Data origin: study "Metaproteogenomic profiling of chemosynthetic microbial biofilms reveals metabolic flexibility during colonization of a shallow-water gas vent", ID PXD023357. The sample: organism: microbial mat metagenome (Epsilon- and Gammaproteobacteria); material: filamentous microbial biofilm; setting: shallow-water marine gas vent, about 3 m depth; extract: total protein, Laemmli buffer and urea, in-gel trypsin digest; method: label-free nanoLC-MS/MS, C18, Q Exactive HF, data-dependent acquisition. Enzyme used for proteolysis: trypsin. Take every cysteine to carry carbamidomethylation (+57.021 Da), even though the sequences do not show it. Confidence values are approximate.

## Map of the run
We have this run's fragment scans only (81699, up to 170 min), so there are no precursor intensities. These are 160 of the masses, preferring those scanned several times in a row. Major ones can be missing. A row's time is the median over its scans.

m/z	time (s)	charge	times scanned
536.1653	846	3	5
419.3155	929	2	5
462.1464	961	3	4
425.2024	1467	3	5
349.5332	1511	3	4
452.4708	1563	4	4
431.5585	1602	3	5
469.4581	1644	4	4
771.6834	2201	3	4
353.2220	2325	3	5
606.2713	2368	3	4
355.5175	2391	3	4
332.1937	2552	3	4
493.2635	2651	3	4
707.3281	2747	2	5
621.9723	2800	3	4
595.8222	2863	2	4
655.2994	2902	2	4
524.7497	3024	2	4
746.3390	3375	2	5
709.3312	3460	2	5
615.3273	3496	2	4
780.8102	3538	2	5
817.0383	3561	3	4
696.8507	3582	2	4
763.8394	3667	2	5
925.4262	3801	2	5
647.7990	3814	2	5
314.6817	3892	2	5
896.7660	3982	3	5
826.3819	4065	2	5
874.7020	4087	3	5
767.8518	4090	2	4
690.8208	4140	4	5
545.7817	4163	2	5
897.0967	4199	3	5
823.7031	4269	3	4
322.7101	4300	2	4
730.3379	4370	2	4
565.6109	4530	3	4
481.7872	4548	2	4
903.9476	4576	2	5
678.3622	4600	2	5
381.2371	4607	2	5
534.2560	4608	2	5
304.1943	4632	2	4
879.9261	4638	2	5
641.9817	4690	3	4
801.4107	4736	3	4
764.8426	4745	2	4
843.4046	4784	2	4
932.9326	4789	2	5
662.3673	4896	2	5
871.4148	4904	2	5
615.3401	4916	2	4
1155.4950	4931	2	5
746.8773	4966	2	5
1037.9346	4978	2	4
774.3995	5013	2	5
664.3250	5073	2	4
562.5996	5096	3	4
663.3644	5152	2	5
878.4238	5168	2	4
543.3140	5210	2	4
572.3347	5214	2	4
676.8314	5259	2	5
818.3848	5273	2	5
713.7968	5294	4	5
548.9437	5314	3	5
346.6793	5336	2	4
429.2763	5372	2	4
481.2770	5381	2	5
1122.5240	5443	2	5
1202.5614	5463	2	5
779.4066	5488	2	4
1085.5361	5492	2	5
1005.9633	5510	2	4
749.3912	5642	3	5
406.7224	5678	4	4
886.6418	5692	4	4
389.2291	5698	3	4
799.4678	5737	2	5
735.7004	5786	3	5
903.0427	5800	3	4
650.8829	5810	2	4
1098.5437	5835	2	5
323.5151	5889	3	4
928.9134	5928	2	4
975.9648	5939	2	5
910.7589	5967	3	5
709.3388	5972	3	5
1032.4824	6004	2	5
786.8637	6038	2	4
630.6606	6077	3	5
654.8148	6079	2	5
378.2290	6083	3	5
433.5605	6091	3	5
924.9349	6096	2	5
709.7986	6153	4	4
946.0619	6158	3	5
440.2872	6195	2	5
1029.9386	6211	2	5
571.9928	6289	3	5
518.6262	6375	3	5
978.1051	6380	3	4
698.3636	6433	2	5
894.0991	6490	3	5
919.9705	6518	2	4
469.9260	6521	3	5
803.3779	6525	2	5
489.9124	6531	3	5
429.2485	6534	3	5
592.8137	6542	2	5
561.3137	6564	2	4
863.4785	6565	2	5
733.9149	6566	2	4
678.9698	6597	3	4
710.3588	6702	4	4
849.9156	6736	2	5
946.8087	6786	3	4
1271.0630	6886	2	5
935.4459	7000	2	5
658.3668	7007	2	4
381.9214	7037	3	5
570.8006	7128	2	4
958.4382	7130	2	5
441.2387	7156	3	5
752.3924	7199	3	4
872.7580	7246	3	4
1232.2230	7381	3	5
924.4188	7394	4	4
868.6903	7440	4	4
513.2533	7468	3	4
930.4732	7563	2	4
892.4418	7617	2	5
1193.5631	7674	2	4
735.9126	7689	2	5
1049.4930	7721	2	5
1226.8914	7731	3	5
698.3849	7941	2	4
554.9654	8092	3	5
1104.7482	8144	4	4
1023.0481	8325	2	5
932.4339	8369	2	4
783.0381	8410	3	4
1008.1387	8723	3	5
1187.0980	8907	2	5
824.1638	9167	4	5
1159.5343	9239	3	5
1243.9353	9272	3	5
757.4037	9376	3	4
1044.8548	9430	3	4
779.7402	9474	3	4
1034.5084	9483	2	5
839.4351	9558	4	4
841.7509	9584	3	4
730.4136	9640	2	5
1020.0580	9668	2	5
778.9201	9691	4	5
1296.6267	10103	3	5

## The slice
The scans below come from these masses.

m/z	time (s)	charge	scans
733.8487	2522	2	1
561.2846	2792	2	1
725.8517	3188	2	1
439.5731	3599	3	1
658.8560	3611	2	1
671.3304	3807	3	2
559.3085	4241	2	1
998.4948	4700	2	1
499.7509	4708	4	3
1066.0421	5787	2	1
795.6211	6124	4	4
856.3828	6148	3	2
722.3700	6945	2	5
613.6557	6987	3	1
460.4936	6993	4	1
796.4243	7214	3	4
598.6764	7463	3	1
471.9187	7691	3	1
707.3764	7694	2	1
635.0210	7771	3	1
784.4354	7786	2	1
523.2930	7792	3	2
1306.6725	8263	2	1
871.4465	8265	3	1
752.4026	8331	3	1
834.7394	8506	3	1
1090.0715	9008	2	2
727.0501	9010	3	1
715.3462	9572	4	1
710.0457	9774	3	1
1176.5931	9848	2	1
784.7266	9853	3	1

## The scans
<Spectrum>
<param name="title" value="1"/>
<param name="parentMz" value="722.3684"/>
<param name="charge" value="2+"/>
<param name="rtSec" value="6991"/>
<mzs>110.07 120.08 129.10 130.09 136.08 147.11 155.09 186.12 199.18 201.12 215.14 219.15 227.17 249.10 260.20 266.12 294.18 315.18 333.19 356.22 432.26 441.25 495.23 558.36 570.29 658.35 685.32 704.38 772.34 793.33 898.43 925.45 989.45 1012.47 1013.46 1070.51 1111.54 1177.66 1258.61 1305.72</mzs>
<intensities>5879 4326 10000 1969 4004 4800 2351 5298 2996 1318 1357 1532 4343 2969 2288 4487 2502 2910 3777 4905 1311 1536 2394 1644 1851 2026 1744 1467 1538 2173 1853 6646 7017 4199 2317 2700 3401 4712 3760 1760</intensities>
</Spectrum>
What each peak is: 147.11 y1+, 294.18 y2+, 441.25 y3+, 570.29 y4+, 685.32 y5+, 898.43 y7+, 1012.47 y8+, 1111.54 y9+, 1258.61 y10+, 186.12 b2+, 333.19 b3+, 432.26 b4+, 129.10 y1-H2O+, 130.09 y1-NH3+, 315.18 b3-H2O+, 120.08 imm(F)
Call: GKFVNNVDEFFK [99%]

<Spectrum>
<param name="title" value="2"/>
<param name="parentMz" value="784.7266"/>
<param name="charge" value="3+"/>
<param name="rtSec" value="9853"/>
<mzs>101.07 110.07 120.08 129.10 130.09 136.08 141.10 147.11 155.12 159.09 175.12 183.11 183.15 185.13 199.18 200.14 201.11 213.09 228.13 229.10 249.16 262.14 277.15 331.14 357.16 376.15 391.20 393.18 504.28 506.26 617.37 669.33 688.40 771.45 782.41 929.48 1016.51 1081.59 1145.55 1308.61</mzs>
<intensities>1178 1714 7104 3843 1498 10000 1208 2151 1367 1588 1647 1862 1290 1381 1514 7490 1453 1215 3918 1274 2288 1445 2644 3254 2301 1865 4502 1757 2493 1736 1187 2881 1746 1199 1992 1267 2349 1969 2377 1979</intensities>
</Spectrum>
What each peak is: 147.11 y1+, 262.14 y2+, 393.18 y3+, 506.26 y4+, 669.33 y5+, 782.41 y6+, 929.48 y7+, 1016.51 y8+, 1145.55 y9+, 1308.61 y10+, 228.13 b2+, 391.20 b3+, 504.28 b4+, 617.37 b5+, 688.40 b6+, 129.10 y1-H2O+, 130.09 y1-NH3+, 376.15 y3-NH3+, 200.14 a2+, 185.13 internal IA, 201.11 internal PM-CO, 229.10 internal PM, 249.16 internal IY-CO, 277.15 internal IY, 357.16 internal PMQ, 101.07 imm(Q), 120.08 imm(F), 136.08 imm(Y)
Call: NIYLIAPMQYESFIYLMDK [99%]

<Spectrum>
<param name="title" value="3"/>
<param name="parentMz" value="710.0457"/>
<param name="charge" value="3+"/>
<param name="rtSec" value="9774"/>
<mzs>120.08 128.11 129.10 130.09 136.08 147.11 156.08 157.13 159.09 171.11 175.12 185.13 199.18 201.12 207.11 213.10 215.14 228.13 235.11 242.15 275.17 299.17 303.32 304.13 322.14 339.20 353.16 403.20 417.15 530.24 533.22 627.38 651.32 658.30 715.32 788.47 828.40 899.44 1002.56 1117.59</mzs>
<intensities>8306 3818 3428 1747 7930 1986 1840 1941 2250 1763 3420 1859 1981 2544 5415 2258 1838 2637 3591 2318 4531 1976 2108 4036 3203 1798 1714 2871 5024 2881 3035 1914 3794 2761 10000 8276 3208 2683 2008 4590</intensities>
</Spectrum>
What each peak is: 156.08 y1+, 213.10 y2+, 417.15 y4+, 530.24 y5+, 658.30 y7+, 715.32 y8+, 828.40 y9+, 899.44 y10+, 235.11 b2+, 322.14 b3+, 353.16 y4-CH4SO+, 651.32 y8-CH4SO+, 304.13 b3-H2O+, 403.20 b4-H2O+, 207.11 a2+, 157.13 internal LA-CO, 171.11 internal VA, 185.13 internal LA, 228.13 internal AGV, 242.15 internal VAA, 299.17 internal VAAG, 136.08 imm(Y)
Call: AYSVVAAGVGLGLAALGGAIGM[Oxidation]GH [90%]

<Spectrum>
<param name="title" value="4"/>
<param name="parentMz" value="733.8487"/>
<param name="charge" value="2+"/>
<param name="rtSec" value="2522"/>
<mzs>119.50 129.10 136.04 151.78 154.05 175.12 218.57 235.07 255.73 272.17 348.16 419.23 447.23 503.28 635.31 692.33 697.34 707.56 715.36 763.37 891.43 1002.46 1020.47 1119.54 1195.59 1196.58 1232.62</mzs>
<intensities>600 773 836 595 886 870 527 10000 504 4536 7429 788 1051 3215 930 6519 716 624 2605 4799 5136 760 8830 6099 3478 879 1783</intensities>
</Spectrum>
What each peak is: 175.12 y1+, 635.31 y7+, 692.33 y8+, 763.37 y9+, 891.43 y10+, 1020.47 y11+, 1119.54 y12+, 1232.62 y13+, 235.07 b2+, 348.16 b3+, 447.23 b4+, 1002.46 y11-H2O+, 419.23 a4+
Call: SM[Oxidation]IVEQAGGASSTGR [99%]

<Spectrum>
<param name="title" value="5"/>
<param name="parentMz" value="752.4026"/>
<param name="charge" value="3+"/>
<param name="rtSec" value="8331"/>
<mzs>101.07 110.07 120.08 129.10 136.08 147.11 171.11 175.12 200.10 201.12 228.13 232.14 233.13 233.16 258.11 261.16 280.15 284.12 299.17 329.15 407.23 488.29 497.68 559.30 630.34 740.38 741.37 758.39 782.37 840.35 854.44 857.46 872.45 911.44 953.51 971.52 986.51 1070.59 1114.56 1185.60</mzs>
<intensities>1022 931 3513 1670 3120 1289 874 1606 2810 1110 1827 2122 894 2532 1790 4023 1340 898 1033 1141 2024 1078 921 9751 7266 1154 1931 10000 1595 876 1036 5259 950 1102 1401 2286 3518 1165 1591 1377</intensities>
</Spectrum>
What each peak is: 175.12 y1+, 232.14 y2+, 559.30 y5+, 280.15 y5++, 630.34 y6+, 758.39 y7+, 857.46 y8+, 986.51 y9+, 1114.56 y10+, 1185.60 y11+, 261.16 b2+, 488.29 b4+, 872.45 b8+, 971.52 b9+, 1070.59 b10+, 741.37 y7-NH3+, 854.44 b8-H2O+, 953.51 b9-H2O+, 233.16 a2+, 171.11 internal VA, 200.10 internal AQ, 201.12 internal TV, 228.13 internal IN, 258.11 internal QE, 284.12 internal PEG, 299.17 internal VAQ, 329.15 internal AQE, 101.07 imm(Q), 120.08 imm(F)
Call: FLINPEGTVVAQEVQAPMVGR [99%]

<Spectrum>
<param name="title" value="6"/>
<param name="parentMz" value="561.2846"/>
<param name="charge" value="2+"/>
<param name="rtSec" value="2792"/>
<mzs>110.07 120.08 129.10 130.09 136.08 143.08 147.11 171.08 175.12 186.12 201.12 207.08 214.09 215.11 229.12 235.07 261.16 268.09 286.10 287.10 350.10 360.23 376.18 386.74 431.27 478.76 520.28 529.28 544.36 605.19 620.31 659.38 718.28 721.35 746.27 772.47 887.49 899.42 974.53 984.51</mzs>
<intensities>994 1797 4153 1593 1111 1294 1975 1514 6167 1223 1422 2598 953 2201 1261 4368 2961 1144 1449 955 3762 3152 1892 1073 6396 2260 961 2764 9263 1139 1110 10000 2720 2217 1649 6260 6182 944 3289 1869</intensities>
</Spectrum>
What each peak is: 175.12 y1+, 360.23 y3+, 431.27 y4+, 544.36 y5+, 659.38 y6+, 772.47 y7+, 386.74 y7++, 887.49 y8+, 974.53 y9+, 235.07 b2+, 350.10 b3+, 478.76 y9-H2O++, 171.08 b2-CH4SO+, 286.10 b3-CH4SO+, 207.08 a2+, 529.28 precursor-CH4SO++, 186.12 internal GK, 201.12 internal DL-CO, 229.12 internal DL
Call: M[Oxidation]SDLN[Deamidated]LAGKR [99%]

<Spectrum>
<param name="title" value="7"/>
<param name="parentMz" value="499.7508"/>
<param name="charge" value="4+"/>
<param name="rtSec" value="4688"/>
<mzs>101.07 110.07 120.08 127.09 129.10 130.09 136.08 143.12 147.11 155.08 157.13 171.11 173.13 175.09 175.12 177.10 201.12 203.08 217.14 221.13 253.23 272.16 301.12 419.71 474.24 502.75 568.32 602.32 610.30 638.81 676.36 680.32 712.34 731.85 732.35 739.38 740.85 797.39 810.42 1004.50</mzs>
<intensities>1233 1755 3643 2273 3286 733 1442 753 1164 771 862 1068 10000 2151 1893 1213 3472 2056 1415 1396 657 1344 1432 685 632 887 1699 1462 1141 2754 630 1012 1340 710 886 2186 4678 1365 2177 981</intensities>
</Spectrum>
What each peak is: 175.12 y1+, 602.32 y5+, 739.38 y6+, 810.42 y7+, 474.24 y8++, 1004.50 y9+, 502.75 y9++, 610.30 y11++, 638.81 y12++, 712.34 y13++, 740.85 y14++, 797.39 y15++, 201.12 b2+, 272.16 b3+, 731.85 y14-H2O++, 173.13 a2+, 143.12 internal VA-CO, 171.11 internal VA, 175.09 internal AM-CO, 203.08 internal AM, 101.07 imm(Q), 110.07 imm(H), 120.08 imm(F), 732.35 y14-H2O++ iso1
Call: TVAMIGFGSQGHAHAENLR [99%]

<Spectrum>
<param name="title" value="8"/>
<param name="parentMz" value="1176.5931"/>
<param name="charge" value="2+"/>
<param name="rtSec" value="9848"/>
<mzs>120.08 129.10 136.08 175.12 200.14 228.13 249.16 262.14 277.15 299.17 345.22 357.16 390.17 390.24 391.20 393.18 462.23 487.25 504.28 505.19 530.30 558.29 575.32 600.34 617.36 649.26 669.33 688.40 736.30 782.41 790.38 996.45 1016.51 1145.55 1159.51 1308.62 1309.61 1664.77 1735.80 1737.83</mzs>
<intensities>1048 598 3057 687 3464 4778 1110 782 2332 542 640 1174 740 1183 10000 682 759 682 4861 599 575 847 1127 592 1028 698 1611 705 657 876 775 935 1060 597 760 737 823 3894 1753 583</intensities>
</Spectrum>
Same neutral mass as scan 2, in a different charge state and at about the same time. Recurring here: scan 2's b6+, y2+, y3+, y5+, y6+, y8+, y9+ and y10+.
What each peak is: 262.14 y2+, 393.18 y3+, 669.33 y5+, 782.41 y6+, 1016.51 y8+, 1145.55 y9+, 1308.62 y10+, 1664.77 y13+, 1735.80 y14+, 228.13 b2+, 391.20 b3+, 504.28 b4+, 617.36 b5+, 688.40 b6+, 129.10 y1-H2O+, 487.25 b4-NH3+, 600.34 b5-NH3+, 200.14 a2+, 249.16 internal IY-CO, 277.15 internal IY, 357.16 internal PMQ, 390.24 internal IYL, 649.26 internal PMQYE, 736.30 internal PMQYES, 120.08 imm(F), 136.08 imm(Y)
Call: NIYLIAPMQYESFIYLMDK [90%]

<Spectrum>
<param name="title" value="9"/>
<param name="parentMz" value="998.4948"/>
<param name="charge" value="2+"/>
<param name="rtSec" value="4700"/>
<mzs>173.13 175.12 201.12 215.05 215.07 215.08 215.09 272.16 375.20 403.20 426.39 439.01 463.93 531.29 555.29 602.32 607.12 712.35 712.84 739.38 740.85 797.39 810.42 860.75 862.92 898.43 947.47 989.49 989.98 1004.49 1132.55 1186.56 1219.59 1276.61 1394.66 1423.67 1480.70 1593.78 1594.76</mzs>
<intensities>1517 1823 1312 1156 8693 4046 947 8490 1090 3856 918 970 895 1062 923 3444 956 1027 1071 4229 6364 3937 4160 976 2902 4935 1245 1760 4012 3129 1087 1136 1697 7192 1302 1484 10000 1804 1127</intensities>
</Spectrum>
Same neutral mass as scan 7, at another charge and at about the same time. Recurring here: scan 7's y1+, y5+, y6+, y7+, y9+, y13++, y14++ and y15++.
What each peak is: 175.12 y1+, 531.29 y4+, 602.32 y5+, 739.38 y6+, 810.42 y7+, 947.47 y8+, 1004.49 y9+, 1132.55 y10+, 1219.59 y11+, 1276.61 y12+, 1423.67 y13+, 712.35 y13++, 1480.70 y14+, 740.85 y14++, 1593.78 y15+, 797.39 y15++, 862.92 y16++, 898.43 y17++, 201.12 b2+, 272.16 b3+, 403.20 b4+, 1186.56 b12+, 1394.66 b14+, 555.29 b6-H2O+, 173.13 a2+, 375.20 a4+, 989.49 precursor-H2O++, 989.98 precursor-NH3++, 712.84 y13++ iso1
Call: TVAMIGFGSQGHAHAENLR [99%]

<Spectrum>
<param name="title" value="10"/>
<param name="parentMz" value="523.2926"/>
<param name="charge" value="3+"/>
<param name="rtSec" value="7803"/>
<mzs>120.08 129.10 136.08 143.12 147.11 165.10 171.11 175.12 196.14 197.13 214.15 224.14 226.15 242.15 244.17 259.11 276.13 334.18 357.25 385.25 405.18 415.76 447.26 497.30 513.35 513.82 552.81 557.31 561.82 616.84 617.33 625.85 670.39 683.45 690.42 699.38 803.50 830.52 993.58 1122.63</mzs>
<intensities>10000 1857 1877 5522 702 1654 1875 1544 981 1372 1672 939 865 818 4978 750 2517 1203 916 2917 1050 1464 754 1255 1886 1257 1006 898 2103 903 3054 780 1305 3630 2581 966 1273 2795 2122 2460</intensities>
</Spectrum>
What each peak is: 175.12 y1+, 385.25 y3+, 513.35 y4+, 683.45 y6+, 830.52 y7+, 415.76 y7++, 993.58 y8+, 497.30 y8++, 1122.63 y9+, 561.82 y9++, 625.85 y10++, 699.38 y11++, 171.11 b2+, 552.81 y9-H2O++, 616.84 y10-H2O++, 617.33 y10-NH3++, 143.12 a2+, 226.15 internal KP, 276.13 internal FQ, 405.18 internal FQE, 120.08 imm(F), 136.08 imm(Y)
Call: AVFQEYFGIKPLR [99%]

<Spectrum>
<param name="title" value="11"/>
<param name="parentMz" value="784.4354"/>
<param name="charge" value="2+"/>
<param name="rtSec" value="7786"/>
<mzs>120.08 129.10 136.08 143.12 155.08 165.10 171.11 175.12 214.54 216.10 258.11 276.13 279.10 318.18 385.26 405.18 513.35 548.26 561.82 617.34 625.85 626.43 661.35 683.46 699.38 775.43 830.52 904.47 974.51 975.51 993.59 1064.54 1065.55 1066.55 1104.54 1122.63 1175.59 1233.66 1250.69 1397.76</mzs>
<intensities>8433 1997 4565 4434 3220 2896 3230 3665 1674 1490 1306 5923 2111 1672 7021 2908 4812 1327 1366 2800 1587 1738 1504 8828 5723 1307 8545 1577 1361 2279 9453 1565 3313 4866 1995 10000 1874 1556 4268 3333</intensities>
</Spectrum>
The same neutral mass as scan 10, in a different charge state and at about the same time. Recurring here: that scan's y4+, y6+, y7+, y8+, y9+, y9++, y10++ and y11++.
What each peak is: 175.12 y1+, 385.26 y3+, 513.35 y4+, 626.43 y5+, 683.46 y6+, 830.52 y7+, 993.59 y8+, 1122.63 y9+, 561.82 y9++, 1250.69 y10+, 625.85 y10++, 1397.76 y11+, 699.38 y11++, 171.11 b2+, 318.18 b3+, 1233.66 y10-NH3+, 617.34 y10-NH3++, 143.12 a2+, 775.43 precursor-H2O++, 258.11 internal QE, 276.13 internal FQ, 405.18 internal FQE, 120.08 imm(F), 136.08 imm(Y)
Call: AVFQEYFGIKPLR [99%]

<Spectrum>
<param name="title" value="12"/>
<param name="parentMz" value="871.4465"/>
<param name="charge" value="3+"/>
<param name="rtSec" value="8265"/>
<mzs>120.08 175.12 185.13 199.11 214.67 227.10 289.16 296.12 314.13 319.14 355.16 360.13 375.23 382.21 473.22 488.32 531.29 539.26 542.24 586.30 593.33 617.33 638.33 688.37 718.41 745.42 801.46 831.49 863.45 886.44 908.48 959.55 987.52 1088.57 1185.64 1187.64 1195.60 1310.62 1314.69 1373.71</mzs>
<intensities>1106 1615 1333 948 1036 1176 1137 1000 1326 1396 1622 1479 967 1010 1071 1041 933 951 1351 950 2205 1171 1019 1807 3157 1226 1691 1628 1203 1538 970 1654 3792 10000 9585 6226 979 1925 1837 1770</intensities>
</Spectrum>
What each peak is: 175.12 y1+, 375.23 y3+, 488.32 y4+, 718.41 y6+, 831.49 y7+, 959.55 y8+, 1185.64 y10+, 593.33 y10++, 1314.69 y11+, 360.13 b3+, 473.22 b4+, 586.30 b5+, 886.44 b8+, 296.12 internal PSE-H2O, 314.13 internal PSE, 355.16 internal PEQ, 542.24 internal PSEVE
Call: AQCILTQAPSEVEPEQLTELSLR [99%]

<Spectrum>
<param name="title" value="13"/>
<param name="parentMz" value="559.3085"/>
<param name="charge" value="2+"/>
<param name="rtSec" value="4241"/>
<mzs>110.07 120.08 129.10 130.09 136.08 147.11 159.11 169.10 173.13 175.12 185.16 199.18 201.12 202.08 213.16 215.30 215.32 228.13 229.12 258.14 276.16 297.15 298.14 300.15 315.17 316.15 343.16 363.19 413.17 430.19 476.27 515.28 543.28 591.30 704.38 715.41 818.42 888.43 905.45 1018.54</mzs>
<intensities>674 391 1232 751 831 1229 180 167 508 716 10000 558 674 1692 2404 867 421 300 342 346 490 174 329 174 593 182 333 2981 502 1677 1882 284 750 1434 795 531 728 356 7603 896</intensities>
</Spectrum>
What each peak is: 147.11 y1+, 276.16 y2+, 363.19 y3+, 476.27 y4+, 591.30 y5+, 704.38 y6+, 818.42 y7+, 905.45 y8+, 1018.54 y9+, 213.16 b2+, 129.10 y1-H2O+, 130.09 y1-NH3+, 258.14 y2-H2O+, 888.43 y8-NH3+, 185.16 a2+, 173.13 internal IS-CO, 201.12 internal IS, 202.08 internal SN, 228.13 internal NL, 229.12 internal LD, 297.15 internal ISN-H2O, 298.14 internal DIS-H2O, 315.17 internal ISN, 316.15 internal DIS, 343.16 internal NLD, 430.19 internal SNLD
Call: VISNLDISEK [99%]

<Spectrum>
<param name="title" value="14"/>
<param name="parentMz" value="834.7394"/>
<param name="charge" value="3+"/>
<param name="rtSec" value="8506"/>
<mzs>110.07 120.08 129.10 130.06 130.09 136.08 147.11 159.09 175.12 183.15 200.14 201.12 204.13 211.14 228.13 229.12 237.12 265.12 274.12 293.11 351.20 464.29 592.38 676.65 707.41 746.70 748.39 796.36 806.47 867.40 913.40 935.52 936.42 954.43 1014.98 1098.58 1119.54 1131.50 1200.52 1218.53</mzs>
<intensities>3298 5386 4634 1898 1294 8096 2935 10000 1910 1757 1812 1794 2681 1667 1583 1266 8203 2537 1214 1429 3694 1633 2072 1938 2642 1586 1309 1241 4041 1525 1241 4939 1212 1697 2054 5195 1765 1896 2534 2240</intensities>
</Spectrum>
What each peak is: 147.11 y1+, 204.13 y2+, 351.20 y3+, 464.29 y4+, 592.38 y5+, 707.41 y6+, 806.47 y7+, 935.52 y8+, 1098.58 y9+, 1119.54 y19++, 746.70 y19+++, 265.12 b2+, 913.40 b8+, 1131.50 b10+, 1218.53 b11+, 129.10 y1-H2O+, 130.09 y1-NH3+, 1200.52 b11-H2O+, 237.12 a2+, 183.15 internal PL-CO, 201.12 internal EV-CO, 211.14 internal PL, 229.12 internal EV, 274.12 internal SW, 293.11 internal YE, 110.07 imm(H), 120.08 imm(F), 136.08 imm(Y), 159.09 imm(W)
Call: TYPLHGDEFASWYEVDKIFGK [99%]

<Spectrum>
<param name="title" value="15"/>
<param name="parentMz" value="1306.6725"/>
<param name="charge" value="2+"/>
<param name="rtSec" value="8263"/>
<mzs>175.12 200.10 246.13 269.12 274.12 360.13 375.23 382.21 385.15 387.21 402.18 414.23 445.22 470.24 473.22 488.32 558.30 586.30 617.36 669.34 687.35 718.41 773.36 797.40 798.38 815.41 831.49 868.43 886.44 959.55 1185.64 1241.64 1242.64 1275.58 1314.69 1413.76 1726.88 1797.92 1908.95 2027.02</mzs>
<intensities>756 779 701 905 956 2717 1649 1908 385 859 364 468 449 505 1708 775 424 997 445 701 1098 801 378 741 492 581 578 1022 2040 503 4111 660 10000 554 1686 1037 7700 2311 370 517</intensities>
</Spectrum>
Same neutral mass as scan 12, in a different charge state and at about the same time. Shared peaks include that scan's y1+, y3+, y4+, y6+, y7+, y8+, y10+ and y11+.
What each peak is: 175.12 y1+, 375.23 y3+, 488.32 y4+, 617.36 y5+, 718.41 y6+, 831.49 y7+, 959.55 y8+, 1185.64 y10+, 1314.69 y11+, 1413.76 y12+, 1726.88 y15+, 1797.92 y16+, 2027.02 y18+, 200.10 b2+, 360.13 b3+, 473.22 b4+, 586.30 b5+, 687.35 b6+, 815.41 b7+, 886.44 b8+, 1908.95 y17-NH3+, 669.34 b6-H2O+, 797.40 b7-H2O+, 798.38 b7-NH3+, 868.43 b8-H2O+, 445.22 a4+, 558.30 a5+, 246.13 internal CI-CO, 274.12 internal CI, 387.21 internal CIL, 402.18 internal QCI, 414.23 internal LTQA
Call: AQCILTQAPSEVEPEQLTELSLR [90%]

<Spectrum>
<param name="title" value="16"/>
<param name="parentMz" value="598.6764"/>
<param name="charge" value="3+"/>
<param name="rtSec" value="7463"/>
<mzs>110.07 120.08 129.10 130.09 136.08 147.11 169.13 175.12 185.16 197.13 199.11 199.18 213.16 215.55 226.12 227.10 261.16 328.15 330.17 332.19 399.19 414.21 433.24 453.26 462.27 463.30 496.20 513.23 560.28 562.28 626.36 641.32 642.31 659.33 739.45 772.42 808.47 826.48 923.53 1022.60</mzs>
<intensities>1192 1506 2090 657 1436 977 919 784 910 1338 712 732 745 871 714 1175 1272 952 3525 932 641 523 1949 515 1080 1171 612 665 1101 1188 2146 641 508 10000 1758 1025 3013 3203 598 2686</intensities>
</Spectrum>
What each peak is: 147.11 y1+, 626.36 b5+, 739.45 b6+, 129.10 y1-H2O+, 130.09 y1-NH3+, 560.28 y5-NH3+, 923.53 y8-NH3+, 462.27 y8-NH3++, 199.18 a2+, 110.07 imm(H)
Call: LLNREIDIHISLETK [35%]; other [65%]

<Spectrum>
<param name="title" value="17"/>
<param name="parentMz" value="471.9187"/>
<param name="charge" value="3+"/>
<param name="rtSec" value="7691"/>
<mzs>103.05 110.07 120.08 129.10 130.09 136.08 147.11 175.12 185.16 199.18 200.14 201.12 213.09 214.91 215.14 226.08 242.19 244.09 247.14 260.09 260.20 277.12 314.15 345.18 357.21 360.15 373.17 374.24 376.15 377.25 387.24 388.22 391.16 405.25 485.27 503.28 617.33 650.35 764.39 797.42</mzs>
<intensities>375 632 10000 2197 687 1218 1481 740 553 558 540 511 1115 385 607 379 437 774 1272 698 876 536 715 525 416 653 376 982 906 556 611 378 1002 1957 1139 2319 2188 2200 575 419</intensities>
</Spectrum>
What each peak is: 147.11 y1+, 260.20 y2+, 374.24 y3+, 503.28 y4+, 650.35 y5+, 797.42 y6+, 242.19 b2+, 405.25 b3+, 617.33 b5+, 764.39 b6+, 129.10 y1-H2O+, 130.09 y1-NH3+, 357.21 y3-NH3+, 387.24 b3-H2O+, 388.22 b3-NH3+, 485.27 b4-NH3+, 377.25 a3+, 213.09 internal PD, 226.08 internal EN-H2O, 244.09 internal EN, 277.12 internal FE, 360.15 internal PDF, 376.15 internal YPD, 391.16 internal FEN, 120.08 imm(F), 136.08 imm(Y)
Call: KIYPDFFENLK [99%]

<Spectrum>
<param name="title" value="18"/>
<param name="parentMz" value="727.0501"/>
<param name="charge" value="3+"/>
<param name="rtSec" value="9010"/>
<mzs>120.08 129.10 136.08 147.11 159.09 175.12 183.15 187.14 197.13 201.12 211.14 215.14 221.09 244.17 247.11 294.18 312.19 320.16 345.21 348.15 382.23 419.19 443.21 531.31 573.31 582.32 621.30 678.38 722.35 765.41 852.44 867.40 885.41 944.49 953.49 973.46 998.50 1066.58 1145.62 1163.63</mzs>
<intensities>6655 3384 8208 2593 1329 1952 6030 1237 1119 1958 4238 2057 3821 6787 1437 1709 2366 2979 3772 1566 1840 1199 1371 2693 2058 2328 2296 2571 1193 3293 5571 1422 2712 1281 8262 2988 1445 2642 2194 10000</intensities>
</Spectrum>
What each peak is: 147.11 y1+, 244.17 y2+, 345.21 y3+, 531.31 y5+, 678.38 y6+, 765.41 y7+, 852.44 y8+, 953.49 y9+, 1066.58 y10+, 1163.63 y11+, 582.32 y11++, 221.09 b2+, 320.16 b3+, 129.10 y1-H2O+, 1145.62 y11-H2O+, 573.31 y11-H2O++, 621.30 b6-H2O+, 885.41 b8-H2O+, 998.50 b9-H2O+, 183.15 internal LP-CO, 187.14 internal TL-CO, 197.13 internal TL-H2O, 201.12 internal VT, 211.14 internal LP, 215.14 internal TL, 294.18 internal TLP-H2O, 312.19 internal TLP, 120.08 imm(F), 136.08 imm(Y)
Call: YGVFATYTLPLTSSFSVTPK [99%]

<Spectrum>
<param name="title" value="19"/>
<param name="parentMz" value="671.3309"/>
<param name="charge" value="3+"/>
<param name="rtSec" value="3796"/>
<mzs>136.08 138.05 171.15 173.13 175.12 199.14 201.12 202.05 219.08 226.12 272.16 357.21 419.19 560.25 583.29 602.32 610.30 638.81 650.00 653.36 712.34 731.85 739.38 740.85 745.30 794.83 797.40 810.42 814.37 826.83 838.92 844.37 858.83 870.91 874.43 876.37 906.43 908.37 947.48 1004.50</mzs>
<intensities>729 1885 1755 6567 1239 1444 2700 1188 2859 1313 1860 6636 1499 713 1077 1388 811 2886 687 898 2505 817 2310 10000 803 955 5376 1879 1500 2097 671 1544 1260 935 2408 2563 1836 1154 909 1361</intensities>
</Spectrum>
Relative to scan 9, this peptide measures about 16.00 Da heavier. Shared peaks include that scan's y5+, y6+, y7+, y8+, y9+, y13++, y14++ and y15++. Shifted by that mass, divided by the ion's charge: that scan's b4+ to 419.19, y16++ to 870.91, y17++ to 906.43.
What each peak is: 175.12 y1+, 602.32 y5+, 739.38 y6+, 810.42 y7+, 947.48 y8+, 1004.50 y9+, 610.30 y11++, 638.81 y12++, 712.34 y13++, 740.85 y14++, 797.40 y15++, 870.91 y16++, 906.43 y17++, 201.12 b2+, 272.16 b3+, 419.19 b4+, 731.85 y14-H2O++, 838.92 y16-CH4SO++, 874.43 y17-CH4SO++, 173.13 a2+, 650.00 precursor-CH4SO+++, 219.08 internal AM[Oxidation]
Call: TVAM[Oxidation]IGFGSQGHAHAENLR [99%]

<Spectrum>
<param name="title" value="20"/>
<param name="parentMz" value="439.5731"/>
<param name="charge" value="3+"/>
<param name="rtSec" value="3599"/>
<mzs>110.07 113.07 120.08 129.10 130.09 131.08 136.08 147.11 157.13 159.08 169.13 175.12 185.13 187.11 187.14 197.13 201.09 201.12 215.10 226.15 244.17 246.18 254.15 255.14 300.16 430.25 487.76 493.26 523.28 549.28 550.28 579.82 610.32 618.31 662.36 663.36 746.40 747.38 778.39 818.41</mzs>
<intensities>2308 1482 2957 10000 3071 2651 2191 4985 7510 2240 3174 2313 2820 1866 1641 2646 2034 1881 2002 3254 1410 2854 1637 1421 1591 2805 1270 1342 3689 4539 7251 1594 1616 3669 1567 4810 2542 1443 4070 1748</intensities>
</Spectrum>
What each peak is: 147.11 y1+, 246.18 y2+, 618.31 y5+, 746.40 y6+, 430.25 y7++, 487.76 y8++, 523.28 y9++, 579.82 y10++, 159.08 b2+, 129.10 y1-H2O+, 130.09 y1-NH3+, 254.15 b3-H2O+, 131.08 a2+, 244.17 a3+, 300.16 internal LAD
Call: GTLADLKNEEVK [99%]

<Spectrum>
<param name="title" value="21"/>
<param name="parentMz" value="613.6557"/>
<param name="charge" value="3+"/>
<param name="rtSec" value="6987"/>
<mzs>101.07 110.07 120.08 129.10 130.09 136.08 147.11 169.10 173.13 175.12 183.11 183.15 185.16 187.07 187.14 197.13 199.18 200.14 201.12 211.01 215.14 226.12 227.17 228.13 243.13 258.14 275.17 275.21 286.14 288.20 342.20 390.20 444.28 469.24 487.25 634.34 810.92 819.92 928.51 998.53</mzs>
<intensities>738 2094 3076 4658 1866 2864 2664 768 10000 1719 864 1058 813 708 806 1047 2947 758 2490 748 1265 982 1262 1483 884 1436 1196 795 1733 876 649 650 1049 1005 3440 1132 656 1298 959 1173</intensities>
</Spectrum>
What each peak is: 147.11 y1+, 275.21 y2+, 928.51 y7+, 634.34 y10++, 819.92 y13++, 201.12 b2+, 129.10 y1-H2O+, 130.09 y1-NH3+, 810.92 y13-H2O++, 183.11 b2-H2O+, 173.13 a2+, 187.14 internal IT-CO, 197.13 internal IT-H2O, 215.14 internal IT, 243.13 internal LE, 110.07 imm(H), 136.08 imm(Y)
Call: SLEEITTHYIDVYKK [90%]

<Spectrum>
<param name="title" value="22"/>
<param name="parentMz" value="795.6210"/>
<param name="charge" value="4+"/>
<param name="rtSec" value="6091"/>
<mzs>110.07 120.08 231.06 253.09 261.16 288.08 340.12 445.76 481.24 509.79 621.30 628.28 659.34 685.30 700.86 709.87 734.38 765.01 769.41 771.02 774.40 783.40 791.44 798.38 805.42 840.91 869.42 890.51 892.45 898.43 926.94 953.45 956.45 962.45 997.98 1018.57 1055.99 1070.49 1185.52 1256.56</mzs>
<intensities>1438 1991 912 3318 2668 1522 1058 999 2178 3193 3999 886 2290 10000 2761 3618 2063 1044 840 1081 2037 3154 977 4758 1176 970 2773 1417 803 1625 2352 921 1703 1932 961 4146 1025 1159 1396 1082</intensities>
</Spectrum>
What each peak is: none
Call: no peptide assigned

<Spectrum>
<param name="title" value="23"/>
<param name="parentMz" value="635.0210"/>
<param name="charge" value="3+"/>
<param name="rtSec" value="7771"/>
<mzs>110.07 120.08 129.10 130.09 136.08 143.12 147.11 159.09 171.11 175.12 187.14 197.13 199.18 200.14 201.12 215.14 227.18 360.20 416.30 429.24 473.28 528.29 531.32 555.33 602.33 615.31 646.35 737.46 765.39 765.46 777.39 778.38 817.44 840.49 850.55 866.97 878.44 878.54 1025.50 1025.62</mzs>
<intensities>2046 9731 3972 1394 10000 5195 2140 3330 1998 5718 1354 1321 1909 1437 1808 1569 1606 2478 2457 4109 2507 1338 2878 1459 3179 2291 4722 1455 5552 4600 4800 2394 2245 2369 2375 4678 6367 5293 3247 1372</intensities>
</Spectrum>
What each peak is: 175.12 y1+, 416.30 y3+, 531.32 y4+, 646.35 y5+, 777.39 y6+, 878.44 y7+, 1025.50 y8+, 817.44 y13++, 866.97 y14++, 171.11 b2+, 555.33 b5+, 765.46 b7+, 878.54 b8+, 1025.62 b9+, 200.14 y3-NH3++, 143.12 a2+, 737.46 a7+, 850.55 a8+, 199.18 internal LI-CO, 227.18 internal LI, 120.08 imm(F)
Call: GLVERPLIFTMDDLKR [99%]

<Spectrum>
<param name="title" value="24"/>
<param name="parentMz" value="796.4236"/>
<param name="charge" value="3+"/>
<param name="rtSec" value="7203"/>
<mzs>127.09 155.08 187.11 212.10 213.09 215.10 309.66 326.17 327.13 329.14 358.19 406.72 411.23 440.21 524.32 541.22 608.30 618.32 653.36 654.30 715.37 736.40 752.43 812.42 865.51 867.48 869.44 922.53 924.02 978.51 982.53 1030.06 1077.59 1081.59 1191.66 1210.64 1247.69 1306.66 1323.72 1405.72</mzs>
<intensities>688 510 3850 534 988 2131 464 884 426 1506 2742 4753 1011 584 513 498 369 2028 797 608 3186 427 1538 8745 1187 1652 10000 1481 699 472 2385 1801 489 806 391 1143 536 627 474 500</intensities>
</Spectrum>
What each peak is: none
Call: no reliable match

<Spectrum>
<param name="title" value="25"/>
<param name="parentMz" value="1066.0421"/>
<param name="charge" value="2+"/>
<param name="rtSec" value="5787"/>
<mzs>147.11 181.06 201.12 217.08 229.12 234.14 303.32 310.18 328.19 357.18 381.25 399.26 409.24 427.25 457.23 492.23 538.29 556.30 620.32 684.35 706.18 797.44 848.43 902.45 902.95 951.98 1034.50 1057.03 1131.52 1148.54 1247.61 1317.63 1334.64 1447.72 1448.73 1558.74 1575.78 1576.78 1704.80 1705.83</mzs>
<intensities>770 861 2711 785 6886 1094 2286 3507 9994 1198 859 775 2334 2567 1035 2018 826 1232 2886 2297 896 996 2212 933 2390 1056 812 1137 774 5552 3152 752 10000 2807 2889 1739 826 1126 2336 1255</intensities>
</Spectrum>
What each peak is: 147.11 y1+, 234.14 y2+, 492.23 y4+, 620.32 y5+, 848.43 y7+, 1034.50 y9+, 1148.54 y10+, 1247.61 y11+, 1334.64 y12+, 1447.72 y13+, 1575.78 y14+, 902.45 y16++, 951.98 y17++, 229.12 b2+, 328.19 b3+, 427.25 b4+, 556.30 b5+, 684.35 b6+, 797.44 b7+, 1131.52 y10-NH3+, 1558.74 y14-NH3+, 310.18 b3-H2O+, 409.24 b4-H2O+, 538.29 b5-H2O+, 201.12 a2+, 399.26 a4+, 1057.03 precursor-H2O++, 217.08 internal ES, 357.18 internal VEQ, 1448.73 y13+ iso1, 1576.78 y14+ iso1
Call: EVVVEQLSVNADEVKEESK [99%]

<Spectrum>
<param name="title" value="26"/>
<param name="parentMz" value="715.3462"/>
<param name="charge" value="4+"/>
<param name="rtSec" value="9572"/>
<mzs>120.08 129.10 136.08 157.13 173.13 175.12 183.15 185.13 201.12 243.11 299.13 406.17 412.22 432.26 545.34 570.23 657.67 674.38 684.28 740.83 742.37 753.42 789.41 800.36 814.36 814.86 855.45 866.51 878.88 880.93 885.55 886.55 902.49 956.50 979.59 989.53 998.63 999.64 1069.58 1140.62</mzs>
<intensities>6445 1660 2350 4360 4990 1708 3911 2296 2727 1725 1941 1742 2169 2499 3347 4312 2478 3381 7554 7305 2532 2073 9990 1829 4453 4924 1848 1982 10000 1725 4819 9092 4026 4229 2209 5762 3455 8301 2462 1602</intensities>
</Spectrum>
What each peak is: 545.34 y4+, 902.49 y7+, 989.53 y8+, 814.86 b15++, 878.88 b16++, 129.10 y1-H2O+, 120.08 imm(F)
Call: GSM[Oxidation]DMPKGVNEAFFTQLSEEVERLK [30%]; ETGLPEQDYDVVSEGHLSVM[Oxidation]RIPGDV [20%]; other [50%]
The evidence is split between these peptides.

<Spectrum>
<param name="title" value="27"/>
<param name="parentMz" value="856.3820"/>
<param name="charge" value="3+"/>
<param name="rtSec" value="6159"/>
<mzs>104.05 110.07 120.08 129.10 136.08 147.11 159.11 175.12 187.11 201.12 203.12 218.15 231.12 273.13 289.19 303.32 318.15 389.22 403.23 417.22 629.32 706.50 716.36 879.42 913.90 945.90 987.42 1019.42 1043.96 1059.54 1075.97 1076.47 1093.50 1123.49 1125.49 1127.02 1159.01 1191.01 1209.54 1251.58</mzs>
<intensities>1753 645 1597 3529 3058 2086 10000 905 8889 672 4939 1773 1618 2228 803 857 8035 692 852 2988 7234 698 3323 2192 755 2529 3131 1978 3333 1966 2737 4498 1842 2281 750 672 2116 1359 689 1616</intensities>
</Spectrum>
What each peak is: none
Call: no peptide assigned

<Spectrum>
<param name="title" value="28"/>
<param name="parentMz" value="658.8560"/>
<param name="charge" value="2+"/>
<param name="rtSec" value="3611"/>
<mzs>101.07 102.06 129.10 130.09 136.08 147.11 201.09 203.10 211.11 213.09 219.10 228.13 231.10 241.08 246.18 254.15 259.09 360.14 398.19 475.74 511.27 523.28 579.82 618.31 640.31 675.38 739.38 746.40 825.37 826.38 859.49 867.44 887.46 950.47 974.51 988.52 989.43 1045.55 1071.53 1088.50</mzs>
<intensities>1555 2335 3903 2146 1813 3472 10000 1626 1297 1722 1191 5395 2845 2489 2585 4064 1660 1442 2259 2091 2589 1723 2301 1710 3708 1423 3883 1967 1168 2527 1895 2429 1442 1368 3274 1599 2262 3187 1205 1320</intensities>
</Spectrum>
Same neutral mass as scan 20, in a different charge state and at about the same time. Recurring here: that scan's y1+, y2+, y5+, y6+, y9++ and y10++.
What each peak is: 147.11 y1+, 246.18 y2+, 618.31 y5+, 746.40 y6+, 859.49 y7+, 974.51 y8+, 1045.55 y9+, 523.28 y9++, 579.82 y10++, 1071.53 b10+, 129.10 y1-H2O+, 130.09 y1-NH3+, 254.15 b3-H2O+, 102.06 imm(E)
Call: GTLADLKNEEVK [99%]

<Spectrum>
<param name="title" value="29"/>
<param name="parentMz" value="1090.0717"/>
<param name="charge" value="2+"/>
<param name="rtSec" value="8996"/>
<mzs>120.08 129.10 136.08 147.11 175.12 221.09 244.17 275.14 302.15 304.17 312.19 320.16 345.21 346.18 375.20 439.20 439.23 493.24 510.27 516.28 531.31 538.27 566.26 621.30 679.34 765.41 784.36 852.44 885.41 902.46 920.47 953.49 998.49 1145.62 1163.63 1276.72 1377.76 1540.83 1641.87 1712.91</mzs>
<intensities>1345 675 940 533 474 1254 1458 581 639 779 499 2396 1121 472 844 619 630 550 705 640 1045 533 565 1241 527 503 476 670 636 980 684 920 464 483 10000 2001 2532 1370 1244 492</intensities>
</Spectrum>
Same neutral mass as scan 18, at another charge and at about the same time. Recurring here: scan 18's y1+, y2+, y3+, y5+, y7+, y8+, y9+ and y11+.
What each peak is: 147.11 y1+, 244.17 y2+, 345.21 y3+, 531.31 y5+, 765.41 y7+, 852.44 y8+, 953.49 y9+, 1163.63 y11+, 1276.72 y12+, 1377.76 y13+, 1540.83 y14+, 1641.87 y15+, 1712.91 y16+, 221.09 b2+, 320.16 b3+, 538.27 b5+, 129.10 y1-H2O+, 1145.62 y11-H2O+, 302.15 b3-H2O+, 621.30 b6-H2O+, 784.36 b7-H2O+, 885.41 b8-H2O+, 998.49 b9-H2O+, 510.27 a5+, 304.17 internal GVF, 312.19 internal TLP, 375.20 internal GVFA, 120.08 imm(F), 136.08 imm(Y)
Call: YGVFATYTLPLTSSFSVTPK [99%]

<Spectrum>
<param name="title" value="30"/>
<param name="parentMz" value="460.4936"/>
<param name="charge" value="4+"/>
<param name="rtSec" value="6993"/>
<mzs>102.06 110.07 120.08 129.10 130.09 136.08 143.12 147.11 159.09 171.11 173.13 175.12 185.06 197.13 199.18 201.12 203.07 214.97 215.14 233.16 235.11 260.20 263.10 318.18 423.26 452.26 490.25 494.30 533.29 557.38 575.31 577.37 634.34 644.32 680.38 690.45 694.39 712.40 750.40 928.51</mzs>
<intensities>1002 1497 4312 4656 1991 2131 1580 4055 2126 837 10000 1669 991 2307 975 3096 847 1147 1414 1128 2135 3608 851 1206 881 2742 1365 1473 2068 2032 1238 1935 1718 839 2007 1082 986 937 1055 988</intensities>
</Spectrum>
The same neutral mass as scan 21, at another charge and at about the same time. Shared peaks include that scan's b2+, y1+, y7+ and y10++.
What each peak is: 147.11 y1+, 928.51 y7+, 533.29 y8++, 634.34 y10++, 201.12 b2+, 129.10 y1-H2O+, 130.09 y1-NH3+, 173.13 a2+, 102.06 imm(E), 110.07 imm(H), 136.08 imm(Y)
Call: SLEEITTHYIDVYKK [90%]

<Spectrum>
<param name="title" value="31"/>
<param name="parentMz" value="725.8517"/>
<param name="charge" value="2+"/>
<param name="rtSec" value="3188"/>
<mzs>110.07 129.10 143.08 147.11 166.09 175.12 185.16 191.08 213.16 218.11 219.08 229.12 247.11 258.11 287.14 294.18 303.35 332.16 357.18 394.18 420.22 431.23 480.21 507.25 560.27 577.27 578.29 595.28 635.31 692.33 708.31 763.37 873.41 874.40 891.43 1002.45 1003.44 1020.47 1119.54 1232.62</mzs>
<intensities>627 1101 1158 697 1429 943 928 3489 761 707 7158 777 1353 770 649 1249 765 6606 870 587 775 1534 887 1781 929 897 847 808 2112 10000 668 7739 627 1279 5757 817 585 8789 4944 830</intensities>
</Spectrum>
Relative to scan 4, the neutral mass is about 15.99 Da lighter. The peaks in common include that scan's y1+, y7+, y8+, y9+, y10+, y11+, y12+ and y13+. Moved by the same mass: scan 4's b2+ to 219.08, b3+ to 332.16, b4+ to 431.23.
What each peak is: 175.12 y1+, 420.22 y4+, 507.25 y5+, 578.29 y6+, 635.31 y7+, 692.33 y8+, 763.37 y9+, 891.43 y10+, 1020.47 y11+, 1119.54 y12+, 1232.62 y13+, 219.08 b2+, 332.16 b3+, 431.23 b4+, 560.27 b5+, 873.41 b9+, 874.40 y10-NH3+, 1002.45 y11-H2O+, 1003.44 y11-NH3+, 191.08 a2+, 185.16 internal IV-CO, 213.16 internal IV, 229.12 internal VE, 258.11 internal EQ, 357.18 internal VEQ
Call: SMIVEQAGGASSTGR [99%]

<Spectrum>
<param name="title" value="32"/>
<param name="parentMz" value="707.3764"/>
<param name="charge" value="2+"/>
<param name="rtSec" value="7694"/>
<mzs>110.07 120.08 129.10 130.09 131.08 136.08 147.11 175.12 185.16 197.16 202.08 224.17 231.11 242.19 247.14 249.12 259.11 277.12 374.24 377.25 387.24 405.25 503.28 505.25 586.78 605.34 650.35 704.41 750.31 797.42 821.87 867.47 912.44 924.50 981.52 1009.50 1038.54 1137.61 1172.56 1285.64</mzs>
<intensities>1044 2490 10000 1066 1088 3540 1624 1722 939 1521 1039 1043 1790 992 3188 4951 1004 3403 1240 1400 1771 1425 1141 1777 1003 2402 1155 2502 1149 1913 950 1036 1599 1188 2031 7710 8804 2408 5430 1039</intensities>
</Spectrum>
The same neutral mass as scan 17, at another charge and at about the same time. Shared peaks include scan 17's b2+, b3+, y1+, y3+, y4+, y5+ and y6+.
What each peak is: 147.11 y1+, 374.24 y3+, 503.28 y4+, 650.35 y5+, 797.42 y6+, 912.44 y7+, 1009.50 y8+, 505.25 y8++, 1172.56 y9+, 586.78 y9++, 1285.64 y10+, 242.19 b2+, 405.25 b3+, 129.10 y1-H2O+, 130.09 y1-NH3+, 224.17 b2-H2O+, 387.24 b3-H2O+, 377.25 a3+, 249.12 internal FE-CO, 259.11 internal FE-H2O, 277.12 internal FE, 750.31 internal PDFFEN, 120.08 imm(F), 136.08 imm(Y)
Call: KIYPDFFENLK [99%]

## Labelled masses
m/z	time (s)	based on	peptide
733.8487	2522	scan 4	SM[Oxidation]IVEQAGGASSTGR
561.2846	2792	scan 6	M[Oxidation]SDLN[Deamidated]LAGKR
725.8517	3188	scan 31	SMIVEQAGGASSTGR
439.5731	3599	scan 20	GTLADLKNEEVK
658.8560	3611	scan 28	GTLADLKNEEVK
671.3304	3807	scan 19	TVAM[Oxidation]IGFGSQGHAHAENLR
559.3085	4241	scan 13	VISNLDISEK
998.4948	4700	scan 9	TVAMIGFGSQGHAHAENLR
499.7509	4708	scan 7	TVAMIGFGSQGHAHAENLR
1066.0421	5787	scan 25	EVVVEQLSVNADEVKEESK
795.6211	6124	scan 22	unassigned
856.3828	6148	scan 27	unassigned
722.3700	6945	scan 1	GKFVNNVDEFFK
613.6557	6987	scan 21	SLEEITTHYIDVYKK
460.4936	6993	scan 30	SLEEITTHYIDVYKK
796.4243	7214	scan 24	unassigned
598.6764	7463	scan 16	LLNREIDIHISLETK (only a guess)
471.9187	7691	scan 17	KIYPDFFENLK
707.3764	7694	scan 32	KIYPDFFENLK
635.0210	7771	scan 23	GLVERPLIFTMDDLKR
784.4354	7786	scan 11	AVFQEYFGIKPLR
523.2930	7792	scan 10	AVFQEYFGIKPLR
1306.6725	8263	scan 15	AQCILTQAPSEVEPEQLTELSLR
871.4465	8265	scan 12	AQCILTQAPSEVEPEQLTELSLR
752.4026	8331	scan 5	FLINPEGTVVAQEVQAPMVGR
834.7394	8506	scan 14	TYPLHGDEFASWYEVDKIFGK
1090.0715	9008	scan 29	YGVFATYTLPLTSSFSVTPK
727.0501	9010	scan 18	YGVFATYTLPLTSSFSVTPK
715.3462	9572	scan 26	GSM[Oxidation]DMPKGVNEAFFTQLSEEVERLK (only a guess)
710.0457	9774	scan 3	AYSVVAAGVGLGLAALGGAIGM[Oxidation]GH
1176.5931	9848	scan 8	NIYLIAPMQYESFIYLMDK
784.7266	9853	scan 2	NIYLIAPMQYESFIYLMDK